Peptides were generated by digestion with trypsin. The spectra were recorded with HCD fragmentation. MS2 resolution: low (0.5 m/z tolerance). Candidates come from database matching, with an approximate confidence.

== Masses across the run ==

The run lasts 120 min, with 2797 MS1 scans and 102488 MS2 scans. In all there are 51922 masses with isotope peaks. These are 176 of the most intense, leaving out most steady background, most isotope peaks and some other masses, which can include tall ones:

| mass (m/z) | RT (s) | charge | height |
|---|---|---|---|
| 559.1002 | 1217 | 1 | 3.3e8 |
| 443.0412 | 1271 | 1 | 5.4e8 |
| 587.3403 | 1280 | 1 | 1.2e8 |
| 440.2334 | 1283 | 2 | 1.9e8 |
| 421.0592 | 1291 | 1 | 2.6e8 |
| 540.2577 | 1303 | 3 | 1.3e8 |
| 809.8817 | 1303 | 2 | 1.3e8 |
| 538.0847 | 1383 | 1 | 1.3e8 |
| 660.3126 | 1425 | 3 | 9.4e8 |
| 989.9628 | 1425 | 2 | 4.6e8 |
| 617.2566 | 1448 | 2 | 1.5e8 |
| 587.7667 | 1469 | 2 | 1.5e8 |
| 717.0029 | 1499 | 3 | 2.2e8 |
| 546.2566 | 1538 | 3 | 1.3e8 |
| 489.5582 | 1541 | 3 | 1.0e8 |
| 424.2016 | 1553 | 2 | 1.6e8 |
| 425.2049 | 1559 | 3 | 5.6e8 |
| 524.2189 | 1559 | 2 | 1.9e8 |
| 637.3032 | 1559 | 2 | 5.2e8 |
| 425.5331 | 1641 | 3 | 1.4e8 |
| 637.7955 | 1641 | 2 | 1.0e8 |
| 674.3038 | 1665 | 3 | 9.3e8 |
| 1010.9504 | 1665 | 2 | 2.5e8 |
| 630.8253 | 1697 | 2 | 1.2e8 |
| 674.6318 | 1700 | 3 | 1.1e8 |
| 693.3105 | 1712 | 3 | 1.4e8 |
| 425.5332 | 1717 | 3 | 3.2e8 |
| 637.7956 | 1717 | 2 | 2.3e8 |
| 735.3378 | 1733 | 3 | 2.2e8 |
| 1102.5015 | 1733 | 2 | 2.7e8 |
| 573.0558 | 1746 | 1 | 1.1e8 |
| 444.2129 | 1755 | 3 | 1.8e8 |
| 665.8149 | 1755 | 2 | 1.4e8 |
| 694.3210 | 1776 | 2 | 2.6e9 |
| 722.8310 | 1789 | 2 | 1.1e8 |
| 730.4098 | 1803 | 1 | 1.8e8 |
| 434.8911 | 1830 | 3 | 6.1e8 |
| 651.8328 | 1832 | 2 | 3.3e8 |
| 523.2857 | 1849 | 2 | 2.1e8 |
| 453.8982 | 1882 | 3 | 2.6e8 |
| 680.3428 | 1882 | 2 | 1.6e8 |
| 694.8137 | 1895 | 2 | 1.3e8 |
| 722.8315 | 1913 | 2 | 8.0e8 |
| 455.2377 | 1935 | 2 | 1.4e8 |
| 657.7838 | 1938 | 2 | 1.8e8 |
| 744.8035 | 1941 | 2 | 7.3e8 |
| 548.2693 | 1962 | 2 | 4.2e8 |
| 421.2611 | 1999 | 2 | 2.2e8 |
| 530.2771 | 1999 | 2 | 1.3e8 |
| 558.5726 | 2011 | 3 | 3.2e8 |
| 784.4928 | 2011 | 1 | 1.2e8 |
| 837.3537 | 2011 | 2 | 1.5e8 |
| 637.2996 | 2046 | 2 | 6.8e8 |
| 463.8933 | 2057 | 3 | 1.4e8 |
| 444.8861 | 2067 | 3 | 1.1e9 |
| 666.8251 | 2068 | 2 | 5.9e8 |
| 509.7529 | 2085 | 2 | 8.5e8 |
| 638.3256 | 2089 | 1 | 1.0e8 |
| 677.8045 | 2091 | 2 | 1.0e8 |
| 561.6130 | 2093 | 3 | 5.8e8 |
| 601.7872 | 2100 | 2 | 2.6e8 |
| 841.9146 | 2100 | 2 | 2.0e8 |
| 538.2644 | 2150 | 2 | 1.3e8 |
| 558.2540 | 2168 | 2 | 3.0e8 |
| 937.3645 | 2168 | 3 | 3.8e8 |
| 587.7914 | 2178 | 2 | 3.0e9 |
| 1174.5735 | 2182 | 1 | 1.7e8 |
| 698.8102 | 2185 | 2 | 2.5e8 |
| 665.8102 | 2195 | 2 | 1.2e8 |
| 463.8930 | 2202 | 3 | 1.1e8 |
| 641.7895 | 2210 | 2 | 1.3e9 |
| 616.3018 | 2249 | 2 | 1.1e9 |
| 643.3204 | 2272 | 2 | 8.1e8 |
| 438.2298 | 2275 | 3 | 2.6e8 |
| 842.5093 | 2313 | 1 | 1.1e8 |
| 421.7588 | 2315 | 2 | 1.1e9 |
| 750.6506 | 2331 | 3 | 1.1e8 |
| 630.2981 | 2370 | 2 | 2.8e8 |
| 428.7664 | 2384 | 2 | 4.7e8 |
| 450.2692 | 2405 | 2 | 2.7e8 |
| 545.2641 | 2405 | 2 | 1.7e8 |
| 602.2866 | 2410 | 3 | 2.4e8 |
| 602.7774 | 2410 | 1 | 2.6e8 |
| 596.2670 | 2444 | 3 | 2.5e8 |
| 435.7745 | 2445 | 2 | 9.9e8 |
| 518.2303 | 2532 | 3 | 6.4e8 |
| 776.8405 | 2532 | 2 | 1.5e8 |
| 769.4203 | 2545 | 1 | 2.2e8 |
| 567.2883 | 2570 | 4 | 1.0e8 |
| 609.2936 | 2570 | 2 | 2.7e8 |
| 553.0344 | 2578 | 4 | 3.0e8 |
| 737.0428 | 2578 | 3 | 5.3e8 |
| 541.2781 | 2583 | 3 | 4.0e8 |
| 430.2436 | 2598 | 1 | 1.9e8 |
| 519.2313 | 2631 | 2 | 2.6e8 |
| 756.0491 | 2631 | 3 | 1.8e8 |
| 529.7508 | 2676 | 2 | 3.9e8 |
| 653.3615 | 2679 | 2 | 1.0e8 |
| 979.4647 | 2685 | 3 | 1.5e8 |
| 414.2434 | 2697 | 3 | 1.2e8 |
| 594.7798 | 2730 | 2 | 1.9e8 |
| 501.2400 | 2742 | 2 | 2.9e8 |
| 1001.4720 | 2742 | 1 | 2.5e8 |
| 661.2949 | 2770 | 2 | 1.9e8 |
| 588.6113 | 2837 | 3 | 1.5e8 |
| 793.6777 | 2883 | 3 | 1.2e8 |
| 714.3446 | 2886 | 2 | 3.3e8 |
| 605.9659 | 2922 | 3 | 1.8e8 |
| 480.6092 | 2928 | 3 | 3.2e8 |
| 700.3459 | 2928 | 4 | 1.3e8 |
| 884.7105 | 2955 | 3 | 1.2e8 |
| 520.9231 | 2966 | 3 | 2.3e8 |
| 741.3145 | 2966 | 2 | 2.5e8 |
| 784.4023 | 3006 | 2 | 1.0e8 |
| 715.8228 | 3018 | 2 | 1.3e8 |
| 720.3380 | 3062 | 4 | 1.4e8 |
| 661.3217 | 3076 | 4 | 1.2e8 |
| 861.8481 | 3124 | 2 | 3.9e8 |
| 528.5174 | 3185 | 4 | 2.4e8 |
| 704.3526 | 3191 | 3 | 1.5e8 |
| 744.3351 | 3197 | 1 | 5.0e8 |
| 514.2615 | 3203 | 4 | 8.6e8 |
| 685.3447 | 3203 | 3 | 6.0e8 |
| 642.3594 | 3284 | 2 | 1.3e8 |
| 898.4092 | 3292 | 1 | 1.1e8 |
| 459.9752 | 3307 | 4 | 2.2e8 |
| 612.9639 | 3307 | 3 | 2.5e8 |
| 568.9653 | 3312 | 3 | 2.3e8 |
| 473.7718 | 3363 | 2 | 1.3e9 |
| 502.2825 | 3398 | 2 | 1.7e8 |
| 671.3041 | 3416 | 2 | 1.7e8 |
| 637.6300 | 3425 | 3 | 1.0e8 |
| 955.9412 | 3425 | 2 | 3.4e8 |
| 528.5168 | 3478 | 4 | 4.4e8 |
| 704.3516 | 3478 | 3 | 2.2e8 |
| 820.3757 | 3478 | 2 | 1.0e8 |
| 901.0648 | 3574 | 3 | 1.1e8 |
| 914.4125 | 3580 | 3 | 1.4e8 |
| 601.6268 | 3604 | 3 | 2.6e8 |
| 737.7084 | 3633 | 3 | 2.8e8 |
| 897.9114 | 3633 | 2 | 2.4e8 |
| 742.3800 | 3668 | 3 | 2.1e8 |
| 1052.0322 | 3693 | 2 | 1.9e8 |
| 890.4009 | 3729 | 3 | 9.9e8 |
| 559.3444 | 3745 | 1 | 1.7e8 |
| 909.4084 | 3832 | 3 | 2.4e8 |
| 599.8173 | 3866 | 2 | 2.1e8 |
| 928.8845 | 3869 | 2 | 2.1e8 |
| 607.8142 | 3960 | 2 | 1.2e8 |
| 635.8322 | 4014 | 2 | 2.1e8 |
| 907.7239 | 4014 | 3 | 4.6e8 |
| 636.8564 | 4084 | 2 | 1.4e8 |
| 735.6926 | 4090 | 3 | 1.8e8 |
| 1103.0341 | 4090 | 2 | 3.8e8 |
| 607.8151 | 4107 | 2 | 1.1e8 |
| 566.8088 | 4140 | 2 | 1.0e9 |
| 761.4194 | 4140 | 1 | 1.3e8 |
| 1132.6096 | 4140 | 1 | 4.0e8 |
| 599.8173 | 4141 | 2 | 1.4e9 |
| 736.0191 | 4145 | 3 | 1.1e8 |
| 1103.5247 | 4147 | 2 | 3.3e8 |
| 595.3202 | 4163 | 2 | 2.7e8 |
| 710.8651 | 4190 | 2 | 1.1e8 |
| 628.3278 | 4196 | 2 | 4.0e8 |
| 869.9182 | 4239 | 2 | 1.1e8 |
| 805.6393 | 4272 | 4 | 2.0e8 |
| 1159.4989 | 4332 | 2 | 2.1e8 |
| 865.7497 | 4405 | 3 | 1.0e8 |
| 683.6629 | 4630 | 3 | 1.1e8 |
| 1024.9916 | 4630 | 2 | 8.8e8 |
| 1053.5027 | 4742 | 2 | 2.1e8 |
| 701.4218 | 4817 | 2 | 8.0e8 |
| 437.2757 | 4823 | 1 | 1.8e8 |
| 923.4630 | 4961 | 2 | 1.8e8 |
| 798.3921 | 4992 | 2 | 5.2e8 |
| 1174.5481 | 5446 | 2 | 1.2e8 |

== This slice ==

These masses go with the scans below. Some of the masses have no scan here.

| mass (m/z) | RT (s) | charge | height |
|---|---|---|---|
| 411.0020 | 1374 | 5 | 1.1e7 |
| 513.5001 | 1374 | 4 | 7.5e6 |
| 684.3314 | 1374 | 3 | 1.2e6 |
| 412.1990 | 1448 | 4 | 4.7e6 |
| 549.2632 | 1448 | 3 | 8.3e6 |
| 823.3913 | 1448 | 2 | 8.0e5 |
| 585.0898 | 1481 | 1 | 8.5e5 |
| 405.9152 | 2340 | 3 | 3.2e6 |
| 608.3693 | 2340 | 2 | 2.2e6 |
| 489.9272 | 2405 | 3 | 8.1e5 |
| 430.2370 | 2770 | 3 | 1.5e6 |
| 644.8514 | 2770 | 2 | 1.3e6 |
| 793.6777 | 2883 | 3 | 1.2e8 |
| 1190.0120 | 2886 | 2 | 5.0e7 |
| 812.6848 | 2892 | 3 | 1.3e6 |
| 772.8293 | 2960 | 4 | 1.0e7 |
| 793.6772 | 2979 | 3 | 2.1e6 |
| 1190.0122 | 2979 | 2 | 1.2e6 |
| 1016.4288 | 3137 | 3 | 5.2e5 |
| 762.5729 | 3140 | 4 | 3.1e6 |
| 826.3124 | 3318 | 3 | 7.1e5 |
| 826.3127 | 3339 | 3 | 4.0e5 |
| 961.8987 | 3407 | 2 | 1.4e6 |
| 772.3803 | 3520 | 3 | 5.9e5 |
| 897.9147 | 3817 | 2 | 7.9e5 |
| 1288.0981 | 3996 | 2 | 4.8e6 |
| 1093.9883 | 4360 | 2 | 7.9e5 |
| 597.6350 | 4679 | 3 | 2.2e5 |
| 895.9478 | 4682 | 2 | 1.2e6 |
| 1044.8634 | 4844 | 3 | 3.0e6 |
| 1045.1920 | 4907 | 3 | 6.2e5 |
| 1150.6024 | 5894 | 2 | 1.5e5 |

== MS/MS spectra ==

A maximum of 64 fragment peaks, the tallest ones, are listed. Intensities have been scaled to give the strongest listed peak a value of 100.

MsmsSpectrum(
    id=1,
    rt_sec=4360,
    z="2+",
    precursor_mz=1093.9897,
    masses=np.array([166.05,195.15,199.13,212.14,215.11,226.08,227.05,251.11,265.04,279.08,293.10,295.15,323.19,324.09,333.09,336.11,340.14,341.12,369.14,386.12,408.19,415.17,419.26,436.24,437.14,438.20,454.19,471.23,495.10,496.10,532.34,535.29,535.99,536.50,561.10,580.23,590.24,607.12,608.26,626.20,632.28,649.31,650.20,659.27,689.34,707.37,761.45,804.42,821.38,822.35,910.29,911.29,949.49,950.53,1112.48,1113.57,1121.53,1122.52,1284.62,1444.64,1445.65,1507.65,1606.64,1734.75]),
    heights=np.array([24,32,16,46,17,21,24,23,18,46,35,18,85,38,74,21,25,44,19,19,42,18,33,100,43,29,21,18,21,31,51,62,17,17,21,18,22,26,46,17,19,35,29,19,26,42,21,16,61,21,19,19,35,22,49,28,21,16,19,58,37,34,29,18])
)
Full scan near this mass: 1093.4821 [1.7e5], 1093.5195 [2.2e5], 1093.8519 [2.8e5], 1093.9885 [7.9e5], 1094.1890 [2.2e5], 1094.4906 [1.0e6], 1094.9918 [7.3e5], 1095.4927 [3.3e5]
Best candidate: ATPPQIVNGDQYC(cam)GDYELF
Assignment confidence: almost certain
Ion assignments: 166.05 y1+, 279.08 y2+, 408.19 y3+, 495.10 b5+, 580.23 a6+, 590.24 b6-H2O+, 608.26 b6+, 689.34 b7-H2O+, 707.37 b7+, 804.42 b8-NH3+, 821.38 b8+, 822.35 b8+ isotope, 1121.53 b11+, 1122.52 b11+ isotope, 1284.62 b12+, 1444.64 b13+, 1445.65 b13+ isotope

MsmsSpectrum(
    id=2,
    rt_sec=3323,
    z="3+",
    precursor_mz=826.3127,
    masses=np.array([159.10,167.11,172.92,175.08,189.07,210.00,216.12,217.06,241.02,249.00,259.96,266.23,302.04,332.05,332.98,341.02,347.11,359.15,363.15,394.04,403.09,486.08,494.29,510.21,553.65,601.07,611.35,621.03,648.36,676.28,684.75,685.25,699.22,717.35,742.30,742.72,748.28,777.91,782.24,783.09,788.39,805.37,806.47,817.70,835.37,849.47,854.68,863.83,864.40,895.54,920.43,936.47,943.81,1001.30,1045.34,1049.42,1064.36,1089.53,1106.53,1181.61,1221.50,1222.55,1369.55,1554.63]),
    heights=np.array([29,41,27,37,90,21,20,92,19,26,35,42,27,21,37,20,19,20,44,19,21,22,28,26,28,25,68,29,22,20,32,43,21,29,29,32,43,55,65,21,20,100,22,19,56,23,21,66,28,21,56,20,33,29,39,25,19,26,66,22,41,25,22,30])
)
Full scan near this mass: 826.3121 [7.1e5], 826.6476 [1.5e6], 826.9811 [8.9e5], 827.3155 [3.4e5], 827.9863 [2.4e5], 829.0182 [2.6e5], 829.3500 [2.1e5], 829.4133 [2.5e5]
Best candidate: SEDGSDC(cam)GDADFDWDH(cam)TFSTR
Assignment confidence: more likely than not
Ion assignments: 159.10 imm. W, 175.08 y1+, 189.07 a2+, 217.06 b2+, 332.05 b3+, 363.15 y3+, 403.09 y6++, 510.21 y4+, 553.65 y8++, 611.35 y5+, 676.28 y10-NH3++ or y10-H2O++, 685.25 y10++, 742.72 y11++, 777.91 y12++, 788.39 y6-NH3+, 805.37 y6+, 806.47 y6+ isotope, 835.37 y13++, 863.83 y14++, 920.43 y7+, 943.81 y15++, 1001.30 y16++, 1045.34 y17++, 1064.36 y18-H2O++, 1089.53 y8-NH3+, 1106.53 y8+, 1221.50 y9+, 1222.55 y9+ isotope, 1554.63 y12+

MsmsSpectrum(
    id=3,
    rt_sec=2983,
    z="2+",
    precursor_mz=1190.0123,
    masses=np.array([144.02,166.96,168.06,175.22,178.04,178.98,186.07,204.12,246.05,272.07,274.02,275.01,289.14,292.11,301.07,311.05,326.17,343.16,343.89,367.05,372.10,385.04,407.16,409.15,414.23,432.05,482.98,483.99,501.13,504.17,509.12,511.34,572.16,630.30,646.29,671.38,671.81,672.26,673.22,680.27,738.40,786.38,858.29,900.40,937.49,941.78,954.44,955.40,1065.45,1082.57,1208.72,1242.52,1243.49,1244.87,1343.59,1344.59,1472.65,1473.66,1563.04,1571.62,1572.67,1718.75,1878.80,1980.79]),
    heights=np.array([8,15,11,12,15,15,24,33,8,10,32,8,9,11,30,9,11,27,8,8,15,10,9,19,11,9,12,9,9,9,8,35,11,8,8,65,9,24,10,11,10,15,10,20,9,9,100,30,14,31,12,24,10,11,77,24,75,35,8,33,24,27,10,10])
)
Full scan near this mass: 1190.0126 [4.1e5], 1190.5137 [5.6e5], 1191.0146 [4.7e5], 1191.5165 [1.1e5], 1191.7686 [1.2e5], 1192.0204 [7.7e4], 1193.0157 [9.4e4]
Best candidate: DGQVTC(cam)FVETC(cam)QPADC(cam)PAPAR
Assignment confidence: almost certain
Ion assignments: 175.22 y1+, 246.05 y2+, 301.07 b3+, 326.17 y3-NH3+, 343.16 y3+, 372.10 a4+, 414.23 y4+, 501.13 b5+, 511.34 y5+, 671.38 y6+, 786.38 y7+, 937.49 y9-NH3+, 954.44 y9+, 955.40 y9+ isotope, 1065.45 y10-NH3+, 1082.57 y10+, 1242.52 y11+, 1243.49 y11+ isotope, 1343.59 y12+, 1344.59 y12+ isotope, 1472.65 y13+, 1473.66 y13+ isotope, 1571.62 y14+, 1572.67 y14+ isotope, 1718.75 y15+, 1878.80 y16+

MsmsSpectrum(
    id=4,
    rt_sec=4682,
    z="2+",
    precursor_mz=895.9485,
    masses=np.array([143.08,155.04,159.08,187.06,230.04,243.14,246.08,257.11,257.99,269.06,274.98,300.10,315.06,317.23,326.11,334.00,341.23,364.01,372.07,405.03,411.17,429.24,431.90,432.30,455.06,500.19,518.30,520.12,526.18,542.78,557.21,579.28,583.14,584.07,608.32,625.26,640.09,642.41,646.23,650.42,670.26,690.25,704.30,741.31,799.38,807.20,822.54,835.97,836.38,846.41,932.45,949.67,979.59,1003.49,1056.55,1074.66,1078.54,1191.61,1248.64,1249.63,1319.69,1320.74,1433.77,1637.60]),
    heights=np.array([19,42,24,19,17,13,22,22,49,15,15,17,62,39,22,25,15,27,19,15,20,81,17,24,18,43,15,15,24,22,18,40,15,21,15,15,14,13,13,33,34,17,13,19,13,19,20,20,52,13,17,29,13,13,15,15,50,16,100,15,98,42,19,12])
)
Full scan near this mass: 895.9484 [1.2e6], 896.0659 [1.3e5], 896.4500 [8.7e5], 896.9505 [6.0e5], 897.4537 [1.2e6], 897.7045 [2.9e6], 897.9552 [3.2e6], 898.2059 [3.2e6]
Best candidate: GPC(cam)RAGIELWAFDAVK at M+1
Assignment confidence: highly likely
Ion assignments: 155.04 b2+, 159.08 imm. W, 246.08 y2+, 315.06 b3+, 317.23 y3+, 432.30 y4+, 579.28 y5+, 650.42 y6+, 822.54 b15++, 836.38 y7+, 932.45 y8-NH3+, 1078.54 y9+, 1191.61 y10+, 1248.64 y11+, 1249.63 y11+ isotope, 1319.69 y12+, 1320.74 y12+ isotope

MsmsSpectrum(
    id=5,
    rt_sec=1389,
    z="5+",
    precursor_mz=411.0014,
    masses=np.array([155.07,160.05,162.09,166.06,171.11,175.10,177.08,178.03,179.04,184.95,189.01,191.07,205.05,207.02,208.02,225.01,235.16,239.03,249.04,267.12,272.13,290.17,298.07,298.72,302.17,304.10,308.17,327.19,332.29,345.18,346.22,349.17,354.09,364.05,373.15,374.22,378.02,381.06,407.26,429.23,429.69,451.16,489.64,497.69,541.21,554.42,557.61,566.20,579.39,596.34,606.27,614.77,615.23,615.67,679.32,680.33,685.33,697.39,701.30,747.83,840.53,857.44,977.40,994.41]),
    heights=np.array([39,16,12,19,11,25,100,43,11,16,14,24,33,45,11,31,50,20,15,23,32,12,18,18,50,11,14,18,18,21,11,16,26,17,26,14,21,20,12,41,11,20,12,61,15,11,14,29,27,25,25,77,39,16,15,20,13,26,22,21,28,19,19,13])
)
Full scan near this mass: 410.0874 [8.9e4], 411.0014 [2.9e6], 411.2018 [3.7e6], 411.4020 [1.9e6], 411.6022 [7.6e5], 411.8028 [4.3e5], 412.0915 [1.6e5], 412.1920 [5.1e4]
Best candidate: PGFAPSHEPHHC(cam)TPARPR
Assignment confidence: almost certain
Ion assignments: 155.07 b2+, 175.10 y1+, 272.13 y2+, 298.72 y5++, 302.17 b3+, 345.18 a4+, 349.17 y6++, 373.15 b4+, 429.23 y7++, 497.69 y8++, 566.20 y9++, 596.34 y5+, 614.77 y10++, 679.32 y11++ or y6-H2O+, 680.33 y6-NH3+, 697.39 y6+, 747.83 y12++, 857.44 y7+, 977.40 y17++ or y8-NH3+, 994.41 y8+

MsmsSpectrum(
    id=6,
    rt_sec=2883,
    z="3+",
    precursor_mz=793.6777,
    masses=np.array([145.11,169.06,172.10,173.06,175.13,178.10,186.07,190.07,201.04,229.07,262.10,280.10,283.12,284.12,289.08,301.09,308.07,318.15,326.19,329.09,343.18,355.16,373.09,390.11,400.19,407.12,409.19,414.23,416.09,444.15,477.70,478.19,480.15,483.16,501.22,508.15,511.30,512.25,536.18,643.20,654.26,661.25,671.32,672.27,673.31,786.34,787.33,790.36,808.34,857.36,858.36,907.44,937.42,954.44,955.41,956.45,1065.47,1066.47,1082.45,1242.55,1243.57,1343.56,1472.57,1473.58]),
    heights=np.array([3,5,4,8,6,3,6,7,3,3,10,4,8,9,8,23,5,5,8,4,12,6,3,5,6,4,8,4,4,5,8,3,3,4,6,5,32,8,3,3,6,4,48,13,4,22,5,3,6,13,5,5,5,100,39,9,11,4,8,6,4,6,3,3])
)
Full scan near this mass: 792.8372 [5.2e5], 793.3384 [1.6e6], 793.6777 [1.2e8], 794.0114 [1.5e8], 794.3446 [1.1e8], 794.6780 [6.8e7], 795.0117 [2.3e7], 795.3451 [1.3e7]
Same neutral mass as scan 3, in a different charge state, but 2 min earlier. Shared peaks include that scan's y5+, y6+, y7+, y9+, y10+, y11+, y12+ and y13+.
Best candidate: DGQVTC(cam)FVETC(cam)QPADC(cam)PAPAR
Assignment confidence: almost certain
Ion assignments: 145.11 a2+, 172.10 y3++, 173.06 b2+, 175.13 y1+, 229.07 y2-NH3+, 283.12 b3-H2O+, 284.12 b3-NH3+, 301.09 b3+, 326.19 y3-NH3+, 343.18 y3+, 400.19 b4+, 414.23 y4+, 477.70 y9++, 483.16 b5-H2O+, 501.22 b5+, 511.30 y5+, 512.25 y5+ isotope, 643.20 b6-H2O+, 654.26 y6-NH3+, 661.25 b6+, 671.32 y6+, 786.34 y7+, 787.33 y7+ isotope, 790.36 b7-H2O+, 808.34 b7+, 857.36 y8+, 858.36 y8+ isotope, 907.44 b8+, 937.42 y9-NH3+, 954.44 y9+, 955.41 y9+ isotope, 1065.47 y10-NH3+, 1066.47 y10-NH3+ isotope, 1082.45 y10+, 1242.55 y11+, 1243.57 y11+ isotope, 1343.56 y12+, 1472.57 y13+, 1473.58 y13+ isotope

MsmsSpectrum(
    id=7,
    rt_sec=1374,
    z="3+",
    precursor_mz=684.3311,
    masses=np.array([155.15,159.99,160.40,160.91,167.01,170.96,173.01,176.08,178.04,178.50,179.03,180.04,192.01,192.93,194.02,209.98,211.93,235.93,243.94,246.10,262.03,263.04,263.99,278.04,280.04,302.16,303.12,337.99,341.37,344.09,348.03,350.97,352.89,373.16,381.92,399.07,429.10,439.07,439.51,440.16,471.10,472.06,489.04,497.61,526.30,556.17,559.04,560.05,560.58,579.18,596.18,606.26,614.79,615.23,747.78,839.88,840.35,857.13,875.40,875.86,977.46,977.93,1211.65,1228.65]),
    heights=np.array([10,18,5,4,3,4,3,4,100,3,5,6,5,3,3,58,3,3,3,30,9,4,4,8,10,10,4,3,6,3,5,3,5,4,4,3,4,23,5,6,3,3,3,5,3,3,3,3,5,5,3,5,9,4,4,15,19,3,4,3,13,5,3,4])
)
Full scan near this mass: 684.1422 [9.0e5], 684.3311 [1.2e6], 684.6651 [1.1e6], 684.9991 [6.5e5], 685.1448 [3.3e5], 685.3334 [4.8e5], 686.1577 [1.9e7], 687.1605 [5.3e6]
The same neutral mass as scan 5, in a different charge state and at about the same time. The peaks in common include that scan's b2+, b3+, b4+, y10++ and y12++.
Best candidate: PGFAPSHEPHHC(cam)TPARPR
Assignment confidence: almost certain
Ion assignments: 155.15 b2+, 302.16 b3+, 373.16 b4+, 614.79 y10++, 747.78 y12++, 839.88 y14++, 875.40 y15++, 977.46 y17++ or y8-NH3+, 1228.65 y10+

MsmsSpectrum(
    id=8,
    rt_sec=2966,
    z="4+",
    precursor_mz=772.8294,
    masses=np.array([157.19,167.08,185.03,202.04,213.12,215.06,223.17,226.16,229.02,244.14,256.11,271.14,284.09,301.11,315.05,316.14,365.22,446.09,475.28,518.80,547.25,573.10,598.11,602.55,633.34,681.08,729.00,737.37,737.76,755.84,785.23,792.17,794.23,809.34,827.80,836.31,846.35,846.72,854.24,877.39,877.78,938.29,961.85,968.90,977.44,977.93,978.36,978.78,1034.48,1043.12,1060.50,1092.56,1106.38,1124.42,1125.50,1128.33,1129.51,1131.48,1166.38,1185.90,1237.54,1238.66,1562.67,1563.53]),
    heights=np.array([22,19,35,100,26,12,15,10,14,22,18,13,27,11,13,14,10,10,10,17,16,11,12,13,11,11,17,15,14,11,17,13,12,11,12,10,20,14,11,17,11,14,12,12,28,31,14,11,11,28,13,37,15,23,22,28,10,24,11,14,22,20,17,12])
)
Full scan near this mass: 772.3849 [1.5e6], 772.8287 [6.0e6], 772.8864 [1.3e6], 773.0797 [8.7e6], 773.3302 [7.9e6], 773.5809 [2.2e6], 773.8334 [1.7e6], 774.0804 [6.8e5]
Best candidate: SNVESPDATEEDFTSH(cam)IESEEMHDAPK
Assignment confidence: less likely
Other candidates: SNVESPDATEEDFTSHIE(cam)SEEMHDAPK (less likely); SNVESPDATEED(cam)FTSHIESEEMHDAPK (less likely); SNVESPDATEE(cam)DFTSHIESEEMHDAPK (less likely)
The site of the modification is ambiguous.
Ion assignments (first sequence): 185.03 b2-NH3+, 202.04 b2+, 244.14 y2+, 284.09 y5++ or b3-NH3+, 301.11 b3+, 315.05 y3+, 681.08 y6-NH3+ or y17-H2O+++, 729.00 b7+, 938.29 y8-H2O+, 1043.12 y9+, 1131.48 b20++

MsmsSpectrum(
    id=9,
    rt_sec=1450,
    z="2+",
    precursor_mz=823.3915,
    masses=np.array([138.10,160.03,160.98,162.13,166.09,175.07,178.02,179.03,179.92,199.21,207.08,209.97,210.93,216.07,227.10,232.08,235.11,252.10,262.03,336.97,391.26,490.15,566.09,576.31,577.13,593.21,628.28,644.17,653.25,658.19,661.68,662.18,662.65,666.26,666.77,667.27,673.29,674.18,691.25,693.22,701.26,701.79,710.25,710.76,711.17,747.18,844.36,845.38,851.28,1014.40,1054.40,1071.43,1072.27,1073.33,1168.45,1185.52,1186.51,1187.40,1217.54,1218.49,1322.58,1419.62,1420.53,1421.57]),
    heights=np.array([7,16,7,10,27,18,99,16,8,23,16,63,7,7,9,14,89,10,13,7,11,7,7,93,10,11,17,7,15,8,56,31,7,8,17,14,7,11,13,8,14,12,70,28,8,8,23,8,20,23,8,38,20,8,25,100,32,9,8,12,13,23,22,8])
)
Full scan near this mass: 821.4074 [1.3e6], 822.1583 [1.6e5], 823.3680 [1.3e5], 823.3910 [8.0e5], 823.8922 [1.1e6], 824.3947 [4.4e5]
Best candidate: LIPHNGYC(cam)DGKSER
Assignment confidence: almost certain
Ion assignments: 175.07 y1+, 199.21 a2+, 227.10 b2+, 391.26 y3+, 576.31 y5+, 577.13 y5+ isotope, 593.21 y10++, 628.28 b11++, 661.68 y11++, 673.29 y6-H2O+, 691.25 y6+, 701.26 y12-H2O++, 710.25 y12++, 851.28 y7+, 1014.40 y8+, 1054.40 y9-NH3+, 1071.43 y9+, 1072.27 y9+ isotope, 1168.45 y10-NH3+, 1185.52 y10+, 1186.51 y10+ isotope, 1322.58 y11+, 1419.62 y12+, 1420.53 y12+ isotope

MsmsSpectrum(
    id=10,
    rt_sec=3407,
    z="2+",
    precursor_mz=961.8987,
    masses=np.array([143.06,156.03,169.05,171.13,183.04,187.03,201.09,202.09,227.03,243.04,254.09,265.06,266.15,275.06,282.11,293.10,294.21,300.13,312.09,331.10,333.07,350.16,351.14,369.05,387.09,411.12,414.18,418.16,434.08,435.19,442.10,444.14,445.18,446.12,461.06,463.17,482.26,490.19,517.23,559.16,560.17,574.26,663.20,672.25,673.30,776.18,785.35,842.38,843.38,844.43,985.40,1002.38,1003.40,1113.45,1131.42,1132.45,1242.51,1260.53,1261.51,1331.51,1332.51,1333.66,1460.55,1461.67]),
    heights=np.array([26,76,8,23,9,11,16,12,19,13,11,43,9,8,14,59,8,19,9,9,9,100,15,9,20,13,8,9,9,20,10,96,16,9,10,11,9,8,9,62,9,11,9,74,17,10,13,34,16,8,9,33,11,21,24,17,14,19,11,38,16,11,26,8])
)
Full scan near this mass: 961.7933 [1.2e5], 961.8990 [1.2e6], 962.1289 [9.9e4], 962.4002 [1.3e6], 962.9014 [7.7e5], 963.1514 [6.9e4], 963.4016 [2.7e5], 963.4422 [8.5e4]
Best candidate: YEGLEAEEC(cam)GILDGC(cam)AH
Assignment confidence: almost certain
Ion assignments: 156.03 y1+, 227.03 y2+, 265.06 a2+, 275.06 b2-H2O+, 293.10 b2+, 350.16 b3+, 351.14 b3+ isotope, 369.05 y3-H2O+, 387.09 y3+, 435.19 a4+, 444.14 y4+, 463.17 b4+, 559.16 y5+, 560.17 y5+ isotope, 574.26 b5-H2O+, 663.20 b6+, 672.25 y6+, 673.30 y6+ isotope, 785.35 y7+, 842.38 y8+, 843.38 y8+ isotope, 1002.38 y9+, 1003.40 y9+ isotope, 1113.45 y10-H2O+, 1131.42 y10+, 1132.45 y10+ isotope, 1242.51 y11-H2O+, 1260.53 y11+, 1261.51 y11+ isotope, 1331.51 y12+, 1332.51 y12+ isotope, 1460.55 y13+, 1461.67 y13+ isotope

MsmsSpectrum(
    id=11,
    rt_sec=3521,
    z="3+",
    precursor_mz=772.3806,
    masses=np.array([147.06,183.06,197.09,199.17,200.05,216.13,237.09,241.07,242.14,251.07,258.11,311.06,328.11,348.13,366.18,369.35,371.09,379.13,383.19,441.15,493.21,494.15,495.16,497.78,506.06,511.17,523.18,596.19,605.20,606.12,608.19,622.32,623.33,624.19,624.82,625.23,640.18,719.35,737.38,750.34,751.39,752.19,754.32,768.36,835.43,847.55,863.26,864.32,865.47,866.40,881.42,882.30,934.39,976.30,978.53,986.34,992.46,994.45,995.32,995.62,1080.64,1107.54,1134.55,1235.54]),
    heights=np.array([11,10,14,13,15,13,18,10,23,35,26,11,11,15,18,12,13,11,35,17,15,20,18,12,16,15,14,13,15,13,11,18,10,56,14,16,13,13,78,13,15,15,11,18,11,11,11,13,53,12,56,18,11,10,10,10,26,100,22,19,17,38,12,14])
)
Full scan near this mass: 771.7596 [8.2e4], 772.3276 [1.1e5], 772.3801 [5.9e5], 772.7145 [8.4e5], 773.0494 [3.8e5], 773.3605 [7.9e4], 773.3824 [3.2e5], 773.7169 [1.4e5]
Best candidate: LHDEEIQELQAQIQEQHVQ
Assignment confidence: almost certain
Ion assignments: 147.06 y1+, 251.07 b2+, 348.13 b3-H2O+, 366.18 b3+, 369.35 b6++, 383.19 y3+, 493.21 y4-H2O+, 497.78 b8++, 511.17 y4+, 622.32 y5-H2O+, 623.33 y5-H2O+ isotope, 624.19 b5+, 640.18 y5+, 719.35 b6-H2O+, 737.38 b6+, 750.34 y6-H2O+, 768.36 y6+, 865.47 b7+, 866.40 b7+ isotope, 881.42 y7+, 882.30 y7+ isotope, 992.46 y8-NH3+, 994.45 b8+, 995.32 b8+ isotope, 1080.64 y9+, 1107.54 b9+, 1235.54 b10+

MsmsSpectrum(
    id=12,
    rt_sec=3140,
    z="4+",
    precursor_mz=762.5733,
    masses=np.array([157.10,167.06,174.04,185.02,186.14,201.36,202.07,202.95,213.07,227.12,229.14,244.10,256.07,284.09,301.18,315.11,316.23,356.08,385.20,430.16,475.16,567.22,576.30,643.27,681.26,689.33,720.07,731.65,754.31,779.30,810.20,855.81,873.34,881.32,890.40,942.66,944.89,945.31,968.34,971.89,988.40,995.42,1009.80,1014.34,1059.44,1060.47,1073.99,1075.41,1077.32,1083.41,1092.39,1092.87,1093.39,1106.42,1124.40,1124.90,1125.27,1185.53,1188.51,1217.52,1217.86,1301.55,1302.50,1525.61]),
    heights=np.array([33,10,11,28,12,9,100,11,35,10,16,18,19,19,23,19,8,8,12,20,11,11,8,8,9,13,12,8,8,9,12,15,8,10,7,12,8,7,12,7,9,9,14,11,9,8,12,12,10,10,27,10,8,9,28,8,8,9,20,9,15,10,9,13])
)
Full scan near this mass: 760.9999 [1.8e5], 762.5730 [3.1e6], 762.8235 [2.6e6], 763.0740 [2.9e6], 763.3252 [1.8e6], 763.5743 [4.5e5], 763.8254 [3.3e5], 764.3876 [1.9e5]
Best candidate: SNVESPDATEEDFTSHIESEEM(ox)HDAPK
Assignment confidence: almost certain
Ion assignments: 174.04 a2+, 185.02 b2-NH3+, 202.07 b2+, 227.12 y2-NH3+, 244.10 y2+, 284.09 b3-NH3+ or y5++, 301.18 b3+, 315.11 y3+, 430.16 y4+ or b4+, 567.22 y5+, 720.07 y12++, 754.31 y13-H2O++, 944.89 y16++, 1009.80 y17++, 1059.44 y9+, 1073.99 y18++, 1124.40 y19++, 1188.51 y10+, 1217.86 y21++, 1301.55 y11+, 1302.50 y11+ isotope, 1525.61 y13+

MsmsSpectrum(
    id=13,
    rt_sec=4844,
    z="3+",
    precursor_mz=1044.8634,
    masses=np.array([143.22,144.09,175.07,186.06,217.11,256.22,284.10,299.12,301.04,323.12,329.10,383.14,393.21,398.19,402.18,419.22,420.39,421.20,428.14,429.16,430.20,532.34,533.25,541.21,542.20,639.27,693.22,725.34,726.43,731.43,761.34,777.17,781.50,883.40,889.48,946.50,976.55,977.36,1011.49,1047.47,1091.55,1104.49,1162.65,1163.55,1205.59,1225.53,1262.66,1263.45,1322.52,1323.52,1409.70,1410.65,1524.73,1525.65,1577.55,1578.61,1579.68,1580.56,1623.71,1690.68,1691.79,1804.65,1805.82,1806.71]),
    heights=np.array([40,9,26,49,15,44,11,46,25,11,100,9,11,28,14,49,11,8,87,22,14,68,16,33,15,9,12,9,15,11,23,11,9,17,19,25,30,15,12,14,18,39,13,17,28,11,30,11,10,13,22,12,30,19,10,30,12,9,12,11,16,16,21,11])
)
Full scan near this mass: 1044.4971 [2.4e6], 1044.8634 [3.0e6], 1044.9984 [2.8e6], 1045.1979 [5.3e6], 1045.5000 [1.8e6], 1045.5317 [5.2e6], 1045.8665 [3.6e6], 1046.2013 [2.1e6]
Best candidate: ANLLSPFGKNPELQVDFGTGTGQGGDIPFR
Assignment confidence: almost certain
Ion assignments: 175.07 y1+, 186.06 b2+, 299.12 b3+, 402.18 y3-NH3+, 419.22 y3+, 420.39 y3+ isotope, 532.34 y4+, 533.25 y4+ isotope, 725.34 b7-H2O+, 726.43 b7-NH3+, 761.34 y7+, 889.48 y8+, 946.50 y9+, 1047.47 y10+, 1104.49 y11+, 1205.59 y12+, 1262.66 y13+, 1409.70 y14+, 1410.65 y14+ isotope, 1524.73 y15+, 1525.65 y15+ isotope, 1623.71 y16+

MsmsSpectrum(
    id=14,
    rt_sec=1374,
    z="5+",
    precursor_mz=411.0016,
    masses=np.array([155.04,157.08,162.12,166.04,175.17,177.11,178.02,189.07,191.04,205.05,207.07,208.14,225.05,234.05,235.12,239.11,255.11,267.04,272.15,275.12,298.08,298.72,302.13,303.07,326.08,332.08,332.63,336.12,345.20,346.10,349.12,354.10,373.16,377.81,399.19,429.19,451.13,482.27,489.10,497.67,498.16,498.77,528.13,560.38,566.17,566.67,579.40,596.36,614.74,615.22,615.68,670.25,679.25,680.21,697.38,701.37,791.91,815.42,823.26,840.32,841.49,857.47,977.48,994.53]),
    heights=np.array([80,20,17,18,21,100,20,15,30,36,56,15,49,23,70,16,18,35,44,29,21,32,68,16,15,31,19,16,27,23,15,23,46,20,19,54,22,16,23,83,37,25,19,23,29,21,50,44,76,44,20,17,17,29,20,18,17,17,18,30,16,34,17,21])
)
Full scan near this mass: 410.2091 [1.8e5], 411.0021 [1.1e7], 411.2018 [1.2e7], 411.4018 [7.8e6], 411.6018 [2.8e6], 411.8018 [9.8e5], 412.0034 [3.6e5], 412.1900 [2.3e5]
The same neutral mass as scan 7, in a different charge state and at about the same time. Recurring here: scan 7's b2+, b3+, b4+, y10++ and y14++.
Best candidate: PGFAPSHEPHHC(cam)TPARPR
Assignment confidence: almost certain
Ion assignments: 155.04 b2+, 157.08 y1-H2O+, 175.17 y1+, 255.11 y2-NH3+, 272.15 y2+, 298.72 y5++, 302.13 b3+, 345.20 a4+, 373.16 b4+, 429.19 y7++, 482.27 y4-NH3+, 566.17 y9++, 596.36 y5+, 614.74 y10++, 679.25 y11++, 697.38 y6+, 823.26 b8+, 840.32 y14++, 857.47 y7+, 977.48 y17++ or y8-NH3+, 994.53 y8+

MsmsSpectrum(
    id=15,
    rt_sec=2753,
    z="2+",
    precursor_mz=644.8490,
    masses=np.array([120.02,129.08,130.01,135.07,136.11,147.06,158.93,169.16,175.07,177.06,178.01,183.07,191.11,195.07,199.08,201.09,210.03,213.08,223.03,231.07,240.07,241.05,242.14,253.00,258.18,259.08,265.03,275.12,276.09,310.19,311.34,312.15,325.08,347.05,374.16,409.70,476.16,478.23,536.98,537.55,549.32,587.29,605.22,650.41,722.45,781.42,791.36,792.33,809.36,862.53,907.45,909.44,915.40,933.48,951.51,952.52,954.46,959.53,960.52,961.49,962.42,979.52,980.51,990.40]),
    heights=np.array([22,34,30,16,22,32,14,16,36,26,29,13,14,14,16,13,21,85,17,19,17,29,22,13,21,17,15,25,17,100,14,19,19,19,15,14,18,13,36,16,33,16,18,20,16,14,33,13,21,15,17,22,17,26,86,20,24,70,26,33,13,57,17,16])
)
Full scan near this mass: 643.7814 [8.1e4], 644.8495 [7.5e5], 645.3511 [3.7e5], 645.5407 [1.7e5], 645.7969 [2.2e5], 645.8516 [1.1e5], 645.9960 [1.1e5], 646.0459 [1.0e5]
Best candidate: EEAPSLRPVPPP
Assignment confidence: almost certain
Ion assignments: 195.07 y2-H2O+, 213.08 y2+, 231.07 a2+, 241.05 b2-H2O+, 310.19 y3+, 312.15 b3-H2O+, 862.53 y8+, 959.53 y9+, 960.52 y9+ isotope, 961.49 b9-H2O+, 962.42 b9-H2O+ isotope, 979.52 b9+, 980.51 b9+ isotope

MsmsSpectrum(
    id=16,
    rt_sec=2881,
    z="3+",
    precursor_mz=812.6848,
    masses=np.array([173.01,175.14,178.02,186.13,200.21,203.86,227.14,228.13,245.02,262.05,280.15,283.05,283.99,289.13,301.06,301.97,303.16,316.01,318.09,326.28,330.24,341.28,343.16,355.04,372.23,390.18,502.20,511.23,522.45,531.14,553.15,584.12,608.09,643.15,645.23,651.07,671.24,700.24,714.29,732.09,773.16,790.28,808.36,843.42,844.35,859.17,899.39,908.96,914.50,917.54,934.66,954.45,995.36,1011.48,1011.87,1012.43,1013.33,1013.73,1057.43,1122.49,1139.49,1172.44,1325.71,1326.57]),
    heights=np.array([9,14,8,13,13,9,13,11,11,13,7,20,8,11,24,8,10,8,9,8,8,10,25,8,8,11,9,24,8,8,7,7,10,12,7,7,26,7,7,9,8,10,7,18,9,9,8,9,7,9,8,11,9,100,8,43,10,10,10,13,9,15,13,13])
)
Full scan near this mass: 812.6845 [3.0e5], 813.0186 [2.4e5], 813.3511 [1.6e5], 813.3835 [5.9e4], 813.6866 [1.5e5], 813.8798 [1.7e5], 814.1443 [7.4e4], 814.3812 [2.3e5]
Compared with scan 6, the neutral mass is about 57.02 Da heavier. The peaks in common include that scan's b2+, b3+, b7+, y1+, y3+, y5+ and y6+. Shifted by that mass: that scan's y7+ to 843.42, y8+ to 914.50, y9+ to 1011.48, y10+ to 1139.49.
Best candidate: DGQVTC(cam)FVETC(cam)QPAD(cam)C(cam)PAPAR
Assignment confidence: highly likely
Ion assignments: 173.01 b2+, 175.14 y1+, 283.05 b3-H2O+, 301.06 b3+, 343.16 y3+, 372.23 a4+, 511.23 y5+, 643.15 b6-H2O+, 671.24 y6+, 790.28 b7-H2O+, 808.36 b7+, 843.42 y7+, 844.35 y7+ isotope, 914.50 y8+, 954.45 b16-H2O++, 1011.48 y9+, 1011.87 b17++, 1122.49 y10-NH3+ or b20-H2O++, 1139.49 y10+

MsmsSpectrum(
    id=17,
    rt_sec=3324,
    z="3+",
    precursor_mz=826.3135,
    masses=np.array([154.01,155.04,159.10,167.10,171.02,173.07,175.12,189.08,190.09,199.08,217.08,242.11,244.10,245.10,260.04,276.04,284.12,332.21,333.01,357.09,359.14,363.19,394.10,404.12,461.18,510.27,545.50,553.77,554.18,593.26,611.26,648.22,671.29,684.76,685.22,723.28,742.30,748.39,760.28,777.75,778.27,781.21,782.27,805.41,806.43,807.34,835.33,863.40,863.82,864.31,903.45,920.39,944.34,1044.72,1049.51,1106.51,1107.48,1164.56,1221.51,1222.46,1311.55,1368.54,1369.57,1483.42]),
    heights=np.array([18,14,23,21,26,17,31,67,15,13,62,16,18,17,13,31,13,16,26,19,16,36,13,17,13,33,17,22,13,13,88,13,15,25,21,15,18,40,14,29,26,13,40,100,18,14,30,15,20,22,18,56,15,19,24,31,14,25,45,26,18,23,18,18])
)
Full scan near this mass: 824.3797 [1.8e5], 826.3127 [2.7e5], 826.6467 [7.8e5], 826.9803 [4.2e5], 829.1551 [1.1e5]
Best candidate: SEDGSDC(cam)GDADFDWDH(cam)TFSTR
Assignment confidence: about even
Other candidates: SEDGSDC(cam)GDADFDWD(cam)HTFSTR (less likely)
The site of the modification is ambiguous.
Ion assignments (first sequence): 159.10 imm. W, 175.12 y1+, 189.08 a2+, 199.08 b2-H2O+, 217.08 b2+, 276.04 y2+, 332.21 b3+, 363.19 y3+, 510.27 y4+, 553.77 y8++, 593.26 y5-H2O+, 611.26 y5+, 684.76 y10++, 742.30 y11++, 777.75 y12++, 805.41 y6+, 806.43 y6+ isotope, 835.33 y13++, 864.31 y14++, 903.45 y7-NH3+, 920.39 y7+, 944.34 y15++, 1106.51 y8+, 1107.48 y8+ isotope, 1221.51 y9+, 1222.46 y9+ isotope, 1368.54 y10+, 1369.57 y10+ isotope

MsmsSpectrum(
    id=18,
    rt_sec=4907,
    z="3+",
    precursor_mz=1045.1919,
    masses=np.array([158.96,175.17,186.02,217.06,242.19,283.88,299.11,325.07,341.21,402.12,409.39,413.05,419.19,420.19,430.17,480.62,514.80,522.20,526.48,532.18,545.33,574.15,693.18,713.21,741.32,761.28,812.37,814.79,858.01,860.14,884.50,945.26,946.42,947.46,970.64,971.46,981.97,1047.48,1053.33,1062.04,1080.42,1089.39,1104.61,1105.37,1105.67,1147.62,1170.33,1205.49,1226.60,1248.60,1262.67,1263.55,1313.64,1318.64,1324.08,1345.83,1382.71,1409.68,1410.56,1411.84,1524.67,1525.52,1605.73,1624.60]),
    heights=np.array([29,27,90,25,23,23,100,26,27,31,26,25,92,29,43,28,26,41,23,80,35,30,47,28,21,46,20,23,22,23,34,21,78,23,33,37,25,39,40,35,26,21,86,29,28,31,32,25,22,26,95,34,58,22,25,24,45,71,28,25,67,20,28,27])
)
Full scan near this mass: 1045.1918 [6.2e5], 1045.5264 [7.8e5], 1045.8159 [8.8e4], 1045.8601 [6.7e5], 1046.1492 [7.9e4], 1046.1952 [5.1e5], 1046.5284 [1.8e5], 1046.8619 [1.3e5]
Compared with scan 13, the neutral mass is about 0.99 Da heavier. Shared peaks include scan 13's y7+, y9+, y10+, y11+, y12+, y13+, y14+ and y15+.
Best candidate: ANLLSPFGKN(deam)PELQVDFGTGTGQGGDIPFR
Assignment confidence: more likely than not
Ion assignments: 175.17 y1+, 186.02 b2+, 299.11 b3+, 419.19 y3+, 420.19 y3+ isotope, 522.20 b10++, 532.18 y4+, 761.28 y7+, 812.37 y16++, 946.42 y9+, 947.46 y9+ isotope, 1047.48 y10+, 1104.61 y11+, 1205.49 y12+, 1262.67 y13+, 1263.55 y13+ isotope, 1318.64 y25++, 1382.71 b13+, 1409.68 y14+, 1410.56 y14+ isotope, 1524.67 y15+, 1525.52 y15+ isotope, 1605.73 y16-H2O+

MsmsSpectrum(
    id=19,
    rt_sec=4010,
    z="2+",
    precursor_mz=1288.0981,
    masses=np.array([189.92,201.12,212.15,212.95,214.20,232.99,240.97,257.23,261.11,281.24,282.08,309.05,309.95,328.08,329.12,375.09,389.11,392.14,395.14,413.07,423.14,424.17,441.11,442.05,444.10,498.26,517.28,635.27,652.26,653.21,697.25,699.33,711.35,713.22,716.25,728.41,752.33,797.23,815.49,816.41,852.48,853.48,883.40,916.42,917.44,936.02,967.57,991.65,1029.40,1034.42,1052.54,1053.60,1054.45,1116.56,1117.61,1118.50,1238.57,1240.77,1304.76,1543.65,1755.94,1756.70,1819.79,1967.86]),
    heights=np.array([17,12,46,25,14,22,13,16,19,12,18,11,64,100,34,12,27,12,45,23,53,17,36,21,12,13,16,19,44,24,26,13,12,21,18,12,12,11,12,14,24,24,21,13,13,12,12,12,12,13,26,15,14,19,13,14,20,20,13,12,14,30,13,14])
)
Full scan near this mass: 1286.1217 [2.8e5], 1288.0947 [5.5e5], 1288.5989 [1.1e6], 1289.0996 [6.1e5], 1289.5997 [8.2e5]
Best candidate: VDHGMIQE(cam)KQNSYAYGQSATYK
Assignment confidence: less likely
Ion assignments: 309.95 y2+, 635.27 b6-H2O+, 697.25 y6+, 917.44 y8+, 967.57 b8+, 1238.57 y11+

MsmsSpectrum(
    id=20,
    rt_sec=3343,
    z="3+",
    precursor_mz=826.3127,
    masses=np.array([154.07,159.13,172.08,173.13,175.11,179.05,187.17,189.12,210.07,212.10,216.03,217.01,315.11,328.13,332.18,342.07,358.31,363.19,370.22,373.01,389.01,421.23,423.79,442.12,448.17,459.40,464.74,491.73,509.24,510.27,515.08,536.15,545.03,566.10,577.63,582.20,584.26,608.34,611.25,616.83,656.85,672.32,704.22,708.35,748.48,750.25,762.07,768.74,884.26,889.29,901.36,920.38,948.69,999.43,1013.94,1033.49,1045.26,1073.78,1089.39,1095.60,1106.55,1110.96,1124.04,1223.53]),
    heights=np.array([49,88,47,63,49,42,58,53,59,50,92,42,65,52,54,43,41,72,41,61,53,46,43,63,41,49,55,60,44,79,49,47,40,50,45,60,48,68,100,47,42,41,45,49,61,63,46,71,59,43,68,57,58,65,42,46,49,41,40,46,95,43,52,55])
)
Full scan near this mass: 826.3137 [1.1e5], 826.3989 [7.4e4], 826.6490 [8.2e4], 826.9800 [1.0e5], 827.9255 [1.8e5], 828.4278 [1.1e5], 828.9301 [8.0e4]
Best candidate: SEDGSDC(cam)GDADFDWD(cam)HTFSTR
Assignment confidence: about even
Other candidates: SEDGSDC(cam)GDADFDWDH(cam)TFSTR (less likely)
The site of the modification is ambiguous.
Ion assignments (first sequence): 159.13 imm. W, 175.11 y1+, 189.12 a2+, 332.18 b3+, 363.19 y3+, 510.27 y4+, 611.25 y5+, 748.48 y6+, 920.38 y7+, 1106.55 y8+

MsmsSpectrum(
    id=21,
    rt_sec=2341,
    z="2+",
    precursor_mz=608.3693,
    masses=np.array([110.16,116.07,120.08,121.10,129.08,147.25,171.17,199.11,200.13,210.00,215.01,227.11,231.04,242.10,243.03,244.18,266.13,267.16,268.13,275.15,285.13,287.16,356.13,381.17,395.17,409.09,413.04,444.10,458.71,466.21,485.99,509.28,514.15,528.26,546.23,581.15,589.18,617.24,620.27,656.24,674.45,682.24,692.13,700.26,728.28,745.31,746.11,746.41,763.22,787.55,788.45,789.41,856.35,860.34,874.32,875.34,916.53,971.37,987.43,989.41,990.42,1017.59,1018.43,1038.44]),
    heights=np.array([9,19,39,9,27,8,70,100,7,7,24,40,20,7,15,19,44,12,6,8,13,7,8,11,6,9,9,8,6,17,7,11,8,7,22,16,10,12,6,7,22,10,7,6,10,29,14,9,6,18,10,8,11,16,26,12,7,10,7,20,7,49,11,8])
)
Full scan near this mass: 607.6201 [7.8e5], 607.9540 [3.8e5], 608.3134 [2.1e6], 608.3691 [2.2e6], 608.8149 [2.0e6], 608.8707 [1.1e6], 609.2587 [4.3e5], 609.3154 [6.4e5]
Best candidate: VVTELQSALKK
Assignment confidence: almost certain
Ion assignments: 129.08 y1-H2O+, 147.25 y1+, 171.17 a2+, 199.11 b2+, 275.15 y2+, 458.71 y8++, 509.28 y9++, 528.26 y5-H2O+, 546.23 y5+, 674.45 y6+, 787.55 y7+, 788.45 y7+ isotope, 916.53 y8+, 1017.59 y9+, 1018.43 y9+ isotope

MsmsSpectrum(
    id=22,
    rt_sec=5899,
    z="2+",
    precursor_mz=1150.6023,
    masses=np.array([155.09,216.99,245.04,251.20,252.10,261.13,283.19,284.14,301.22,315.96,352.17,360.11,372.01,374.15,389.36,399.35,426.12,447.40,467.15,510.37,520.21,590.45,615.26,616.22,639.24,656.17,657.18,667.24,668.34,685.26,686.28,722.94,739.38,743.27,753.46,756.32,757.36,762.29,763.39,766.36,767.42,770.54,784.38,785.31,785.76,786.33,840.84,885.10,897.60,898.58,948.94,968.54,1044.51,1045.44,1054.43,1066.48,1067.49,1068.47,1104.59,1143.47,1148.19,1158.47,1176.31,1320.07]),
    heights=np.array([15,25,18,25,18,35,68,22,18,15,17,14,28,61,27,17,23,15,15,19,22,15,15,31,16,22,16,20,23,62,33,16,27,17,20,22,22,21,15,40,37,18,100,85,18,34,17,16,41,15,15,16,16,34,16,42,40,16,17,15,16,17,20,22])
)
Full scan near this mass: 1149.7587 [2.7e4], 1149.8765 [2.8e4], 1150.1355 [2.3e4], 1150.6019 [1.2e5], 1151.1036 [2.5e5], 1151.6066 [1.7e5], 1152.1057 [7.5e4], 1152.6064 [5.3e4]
Best candidate: LHTDAFVPGQPFELQFLVLE
Assignment confidence: almost certain
Ion assignments: 251.20 b2+, 261.13 y2+, 352.17 b3+, 360.11 y3+, 467.15 b4+, 520.21 b5-H2O+, 667.24 b6-H2O+, 685.26 b6+, 686.28 b6+ isotope, 756.32 a7+, 766.36 b7-H2O+, 784.38 b7+, 1066.48 b10+

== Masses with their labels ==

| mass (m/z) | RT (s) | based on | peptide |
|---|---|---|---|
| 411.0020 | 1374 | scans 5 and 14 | PGFAPSHEPHHC(cam)TPARPR |
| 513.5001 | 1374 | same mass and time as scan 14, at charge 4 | PGFAPSHEPHHC(cam)TPARPR |
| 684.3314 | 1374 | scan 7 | PGFAPSHEPHHC(cam)TPARPR |
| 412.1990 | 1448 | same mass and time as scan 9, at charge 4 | LIPHNGYC(cam)DGKSER |
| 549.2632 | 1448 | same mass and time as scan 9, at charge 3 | LIPHNGYC(cam)DGKSER |
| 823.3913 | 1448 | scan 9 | LIPHNGYC(cam)DGKSER |
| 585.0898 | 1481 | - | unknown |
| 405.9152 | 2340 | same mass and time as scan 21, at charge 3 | VVTELQSALKK |
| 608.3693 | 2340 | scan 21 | VVTELQSALKK |
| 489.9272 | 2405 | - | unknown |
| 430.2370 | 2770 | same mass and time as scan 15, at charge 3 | EEAPSLRPVPPP |
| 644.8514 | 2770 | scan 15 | EEAPSLRPVPPP |
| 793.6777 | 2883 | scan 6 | DGQVTC(cam)FVETC(cam)QPADC(cam)PAPAR |
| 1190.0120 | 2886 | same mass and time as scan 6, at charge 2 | DGQVTC(cam)FVETC(cam)QPADC(cam)PAPAR |
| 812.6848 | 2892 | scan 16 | DGQVTC(cam)FVETC(cam)QPAD(cam)C(cam)PAPAR |
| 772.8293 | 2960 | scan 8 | SNVESPDATEEDFTSH(cam)IESEEMHDAPK (only a guess) |
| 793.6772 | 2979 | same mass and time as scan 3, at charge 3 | DGQVTC(cam)FVETC(cam)QPADC(cam)PAPAR |
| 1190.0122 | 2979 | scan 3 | DGQVTC(cam)FVETC(cam)QPADC(cam)PAPAR |
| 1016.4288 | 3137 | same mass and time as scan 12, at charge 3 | SNVESPDATEEDFTSHIESEEM(ox)HDAPK |
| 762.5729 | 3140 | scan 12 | SNVESPDATEEDFTSHIESEEM(ox)HDAPK |
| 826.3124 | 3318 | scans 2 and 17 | SEDGSDC(cam)GDADFDWDH(cam)TFSTR (uncertain) |
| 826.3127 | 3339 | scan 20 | SEDGSDC(cam)GDADFDWD(cam)HTFSTR (uncertain) |
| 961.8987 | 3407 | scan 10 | YEGLEAEEC(cam)GILDGC(cam)AH |
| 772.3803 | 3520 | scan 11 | LHDEEIQELQAQIQEQHVQ |
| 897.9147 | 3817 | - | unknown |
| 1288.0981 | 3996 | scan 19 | VDHGMIQE(cam)KQNSYAYGQSATYK (only a guess) |
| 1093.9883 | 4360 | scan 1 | ATPPQIVNGDQYC(cam)GDYELF |
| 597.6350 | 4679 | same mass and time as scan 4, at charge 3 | GPC(cam)RAGIELWAFDAVK at M+1 |
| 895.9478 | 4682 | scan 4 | GPC(cam)RAGIELWAFDAVK at M+1 |
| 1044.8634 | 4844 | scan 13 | ANLLSPFGKNPELQVDFGTGTGQGGDIPFR |
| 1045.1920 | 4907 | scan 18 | ANLLSPFGKN(deam)PELQVDFGTGTGQGGDIPFR (uncertain) |
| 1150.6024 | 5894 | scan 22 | LHTDAFVPGQPFELQFLVLE |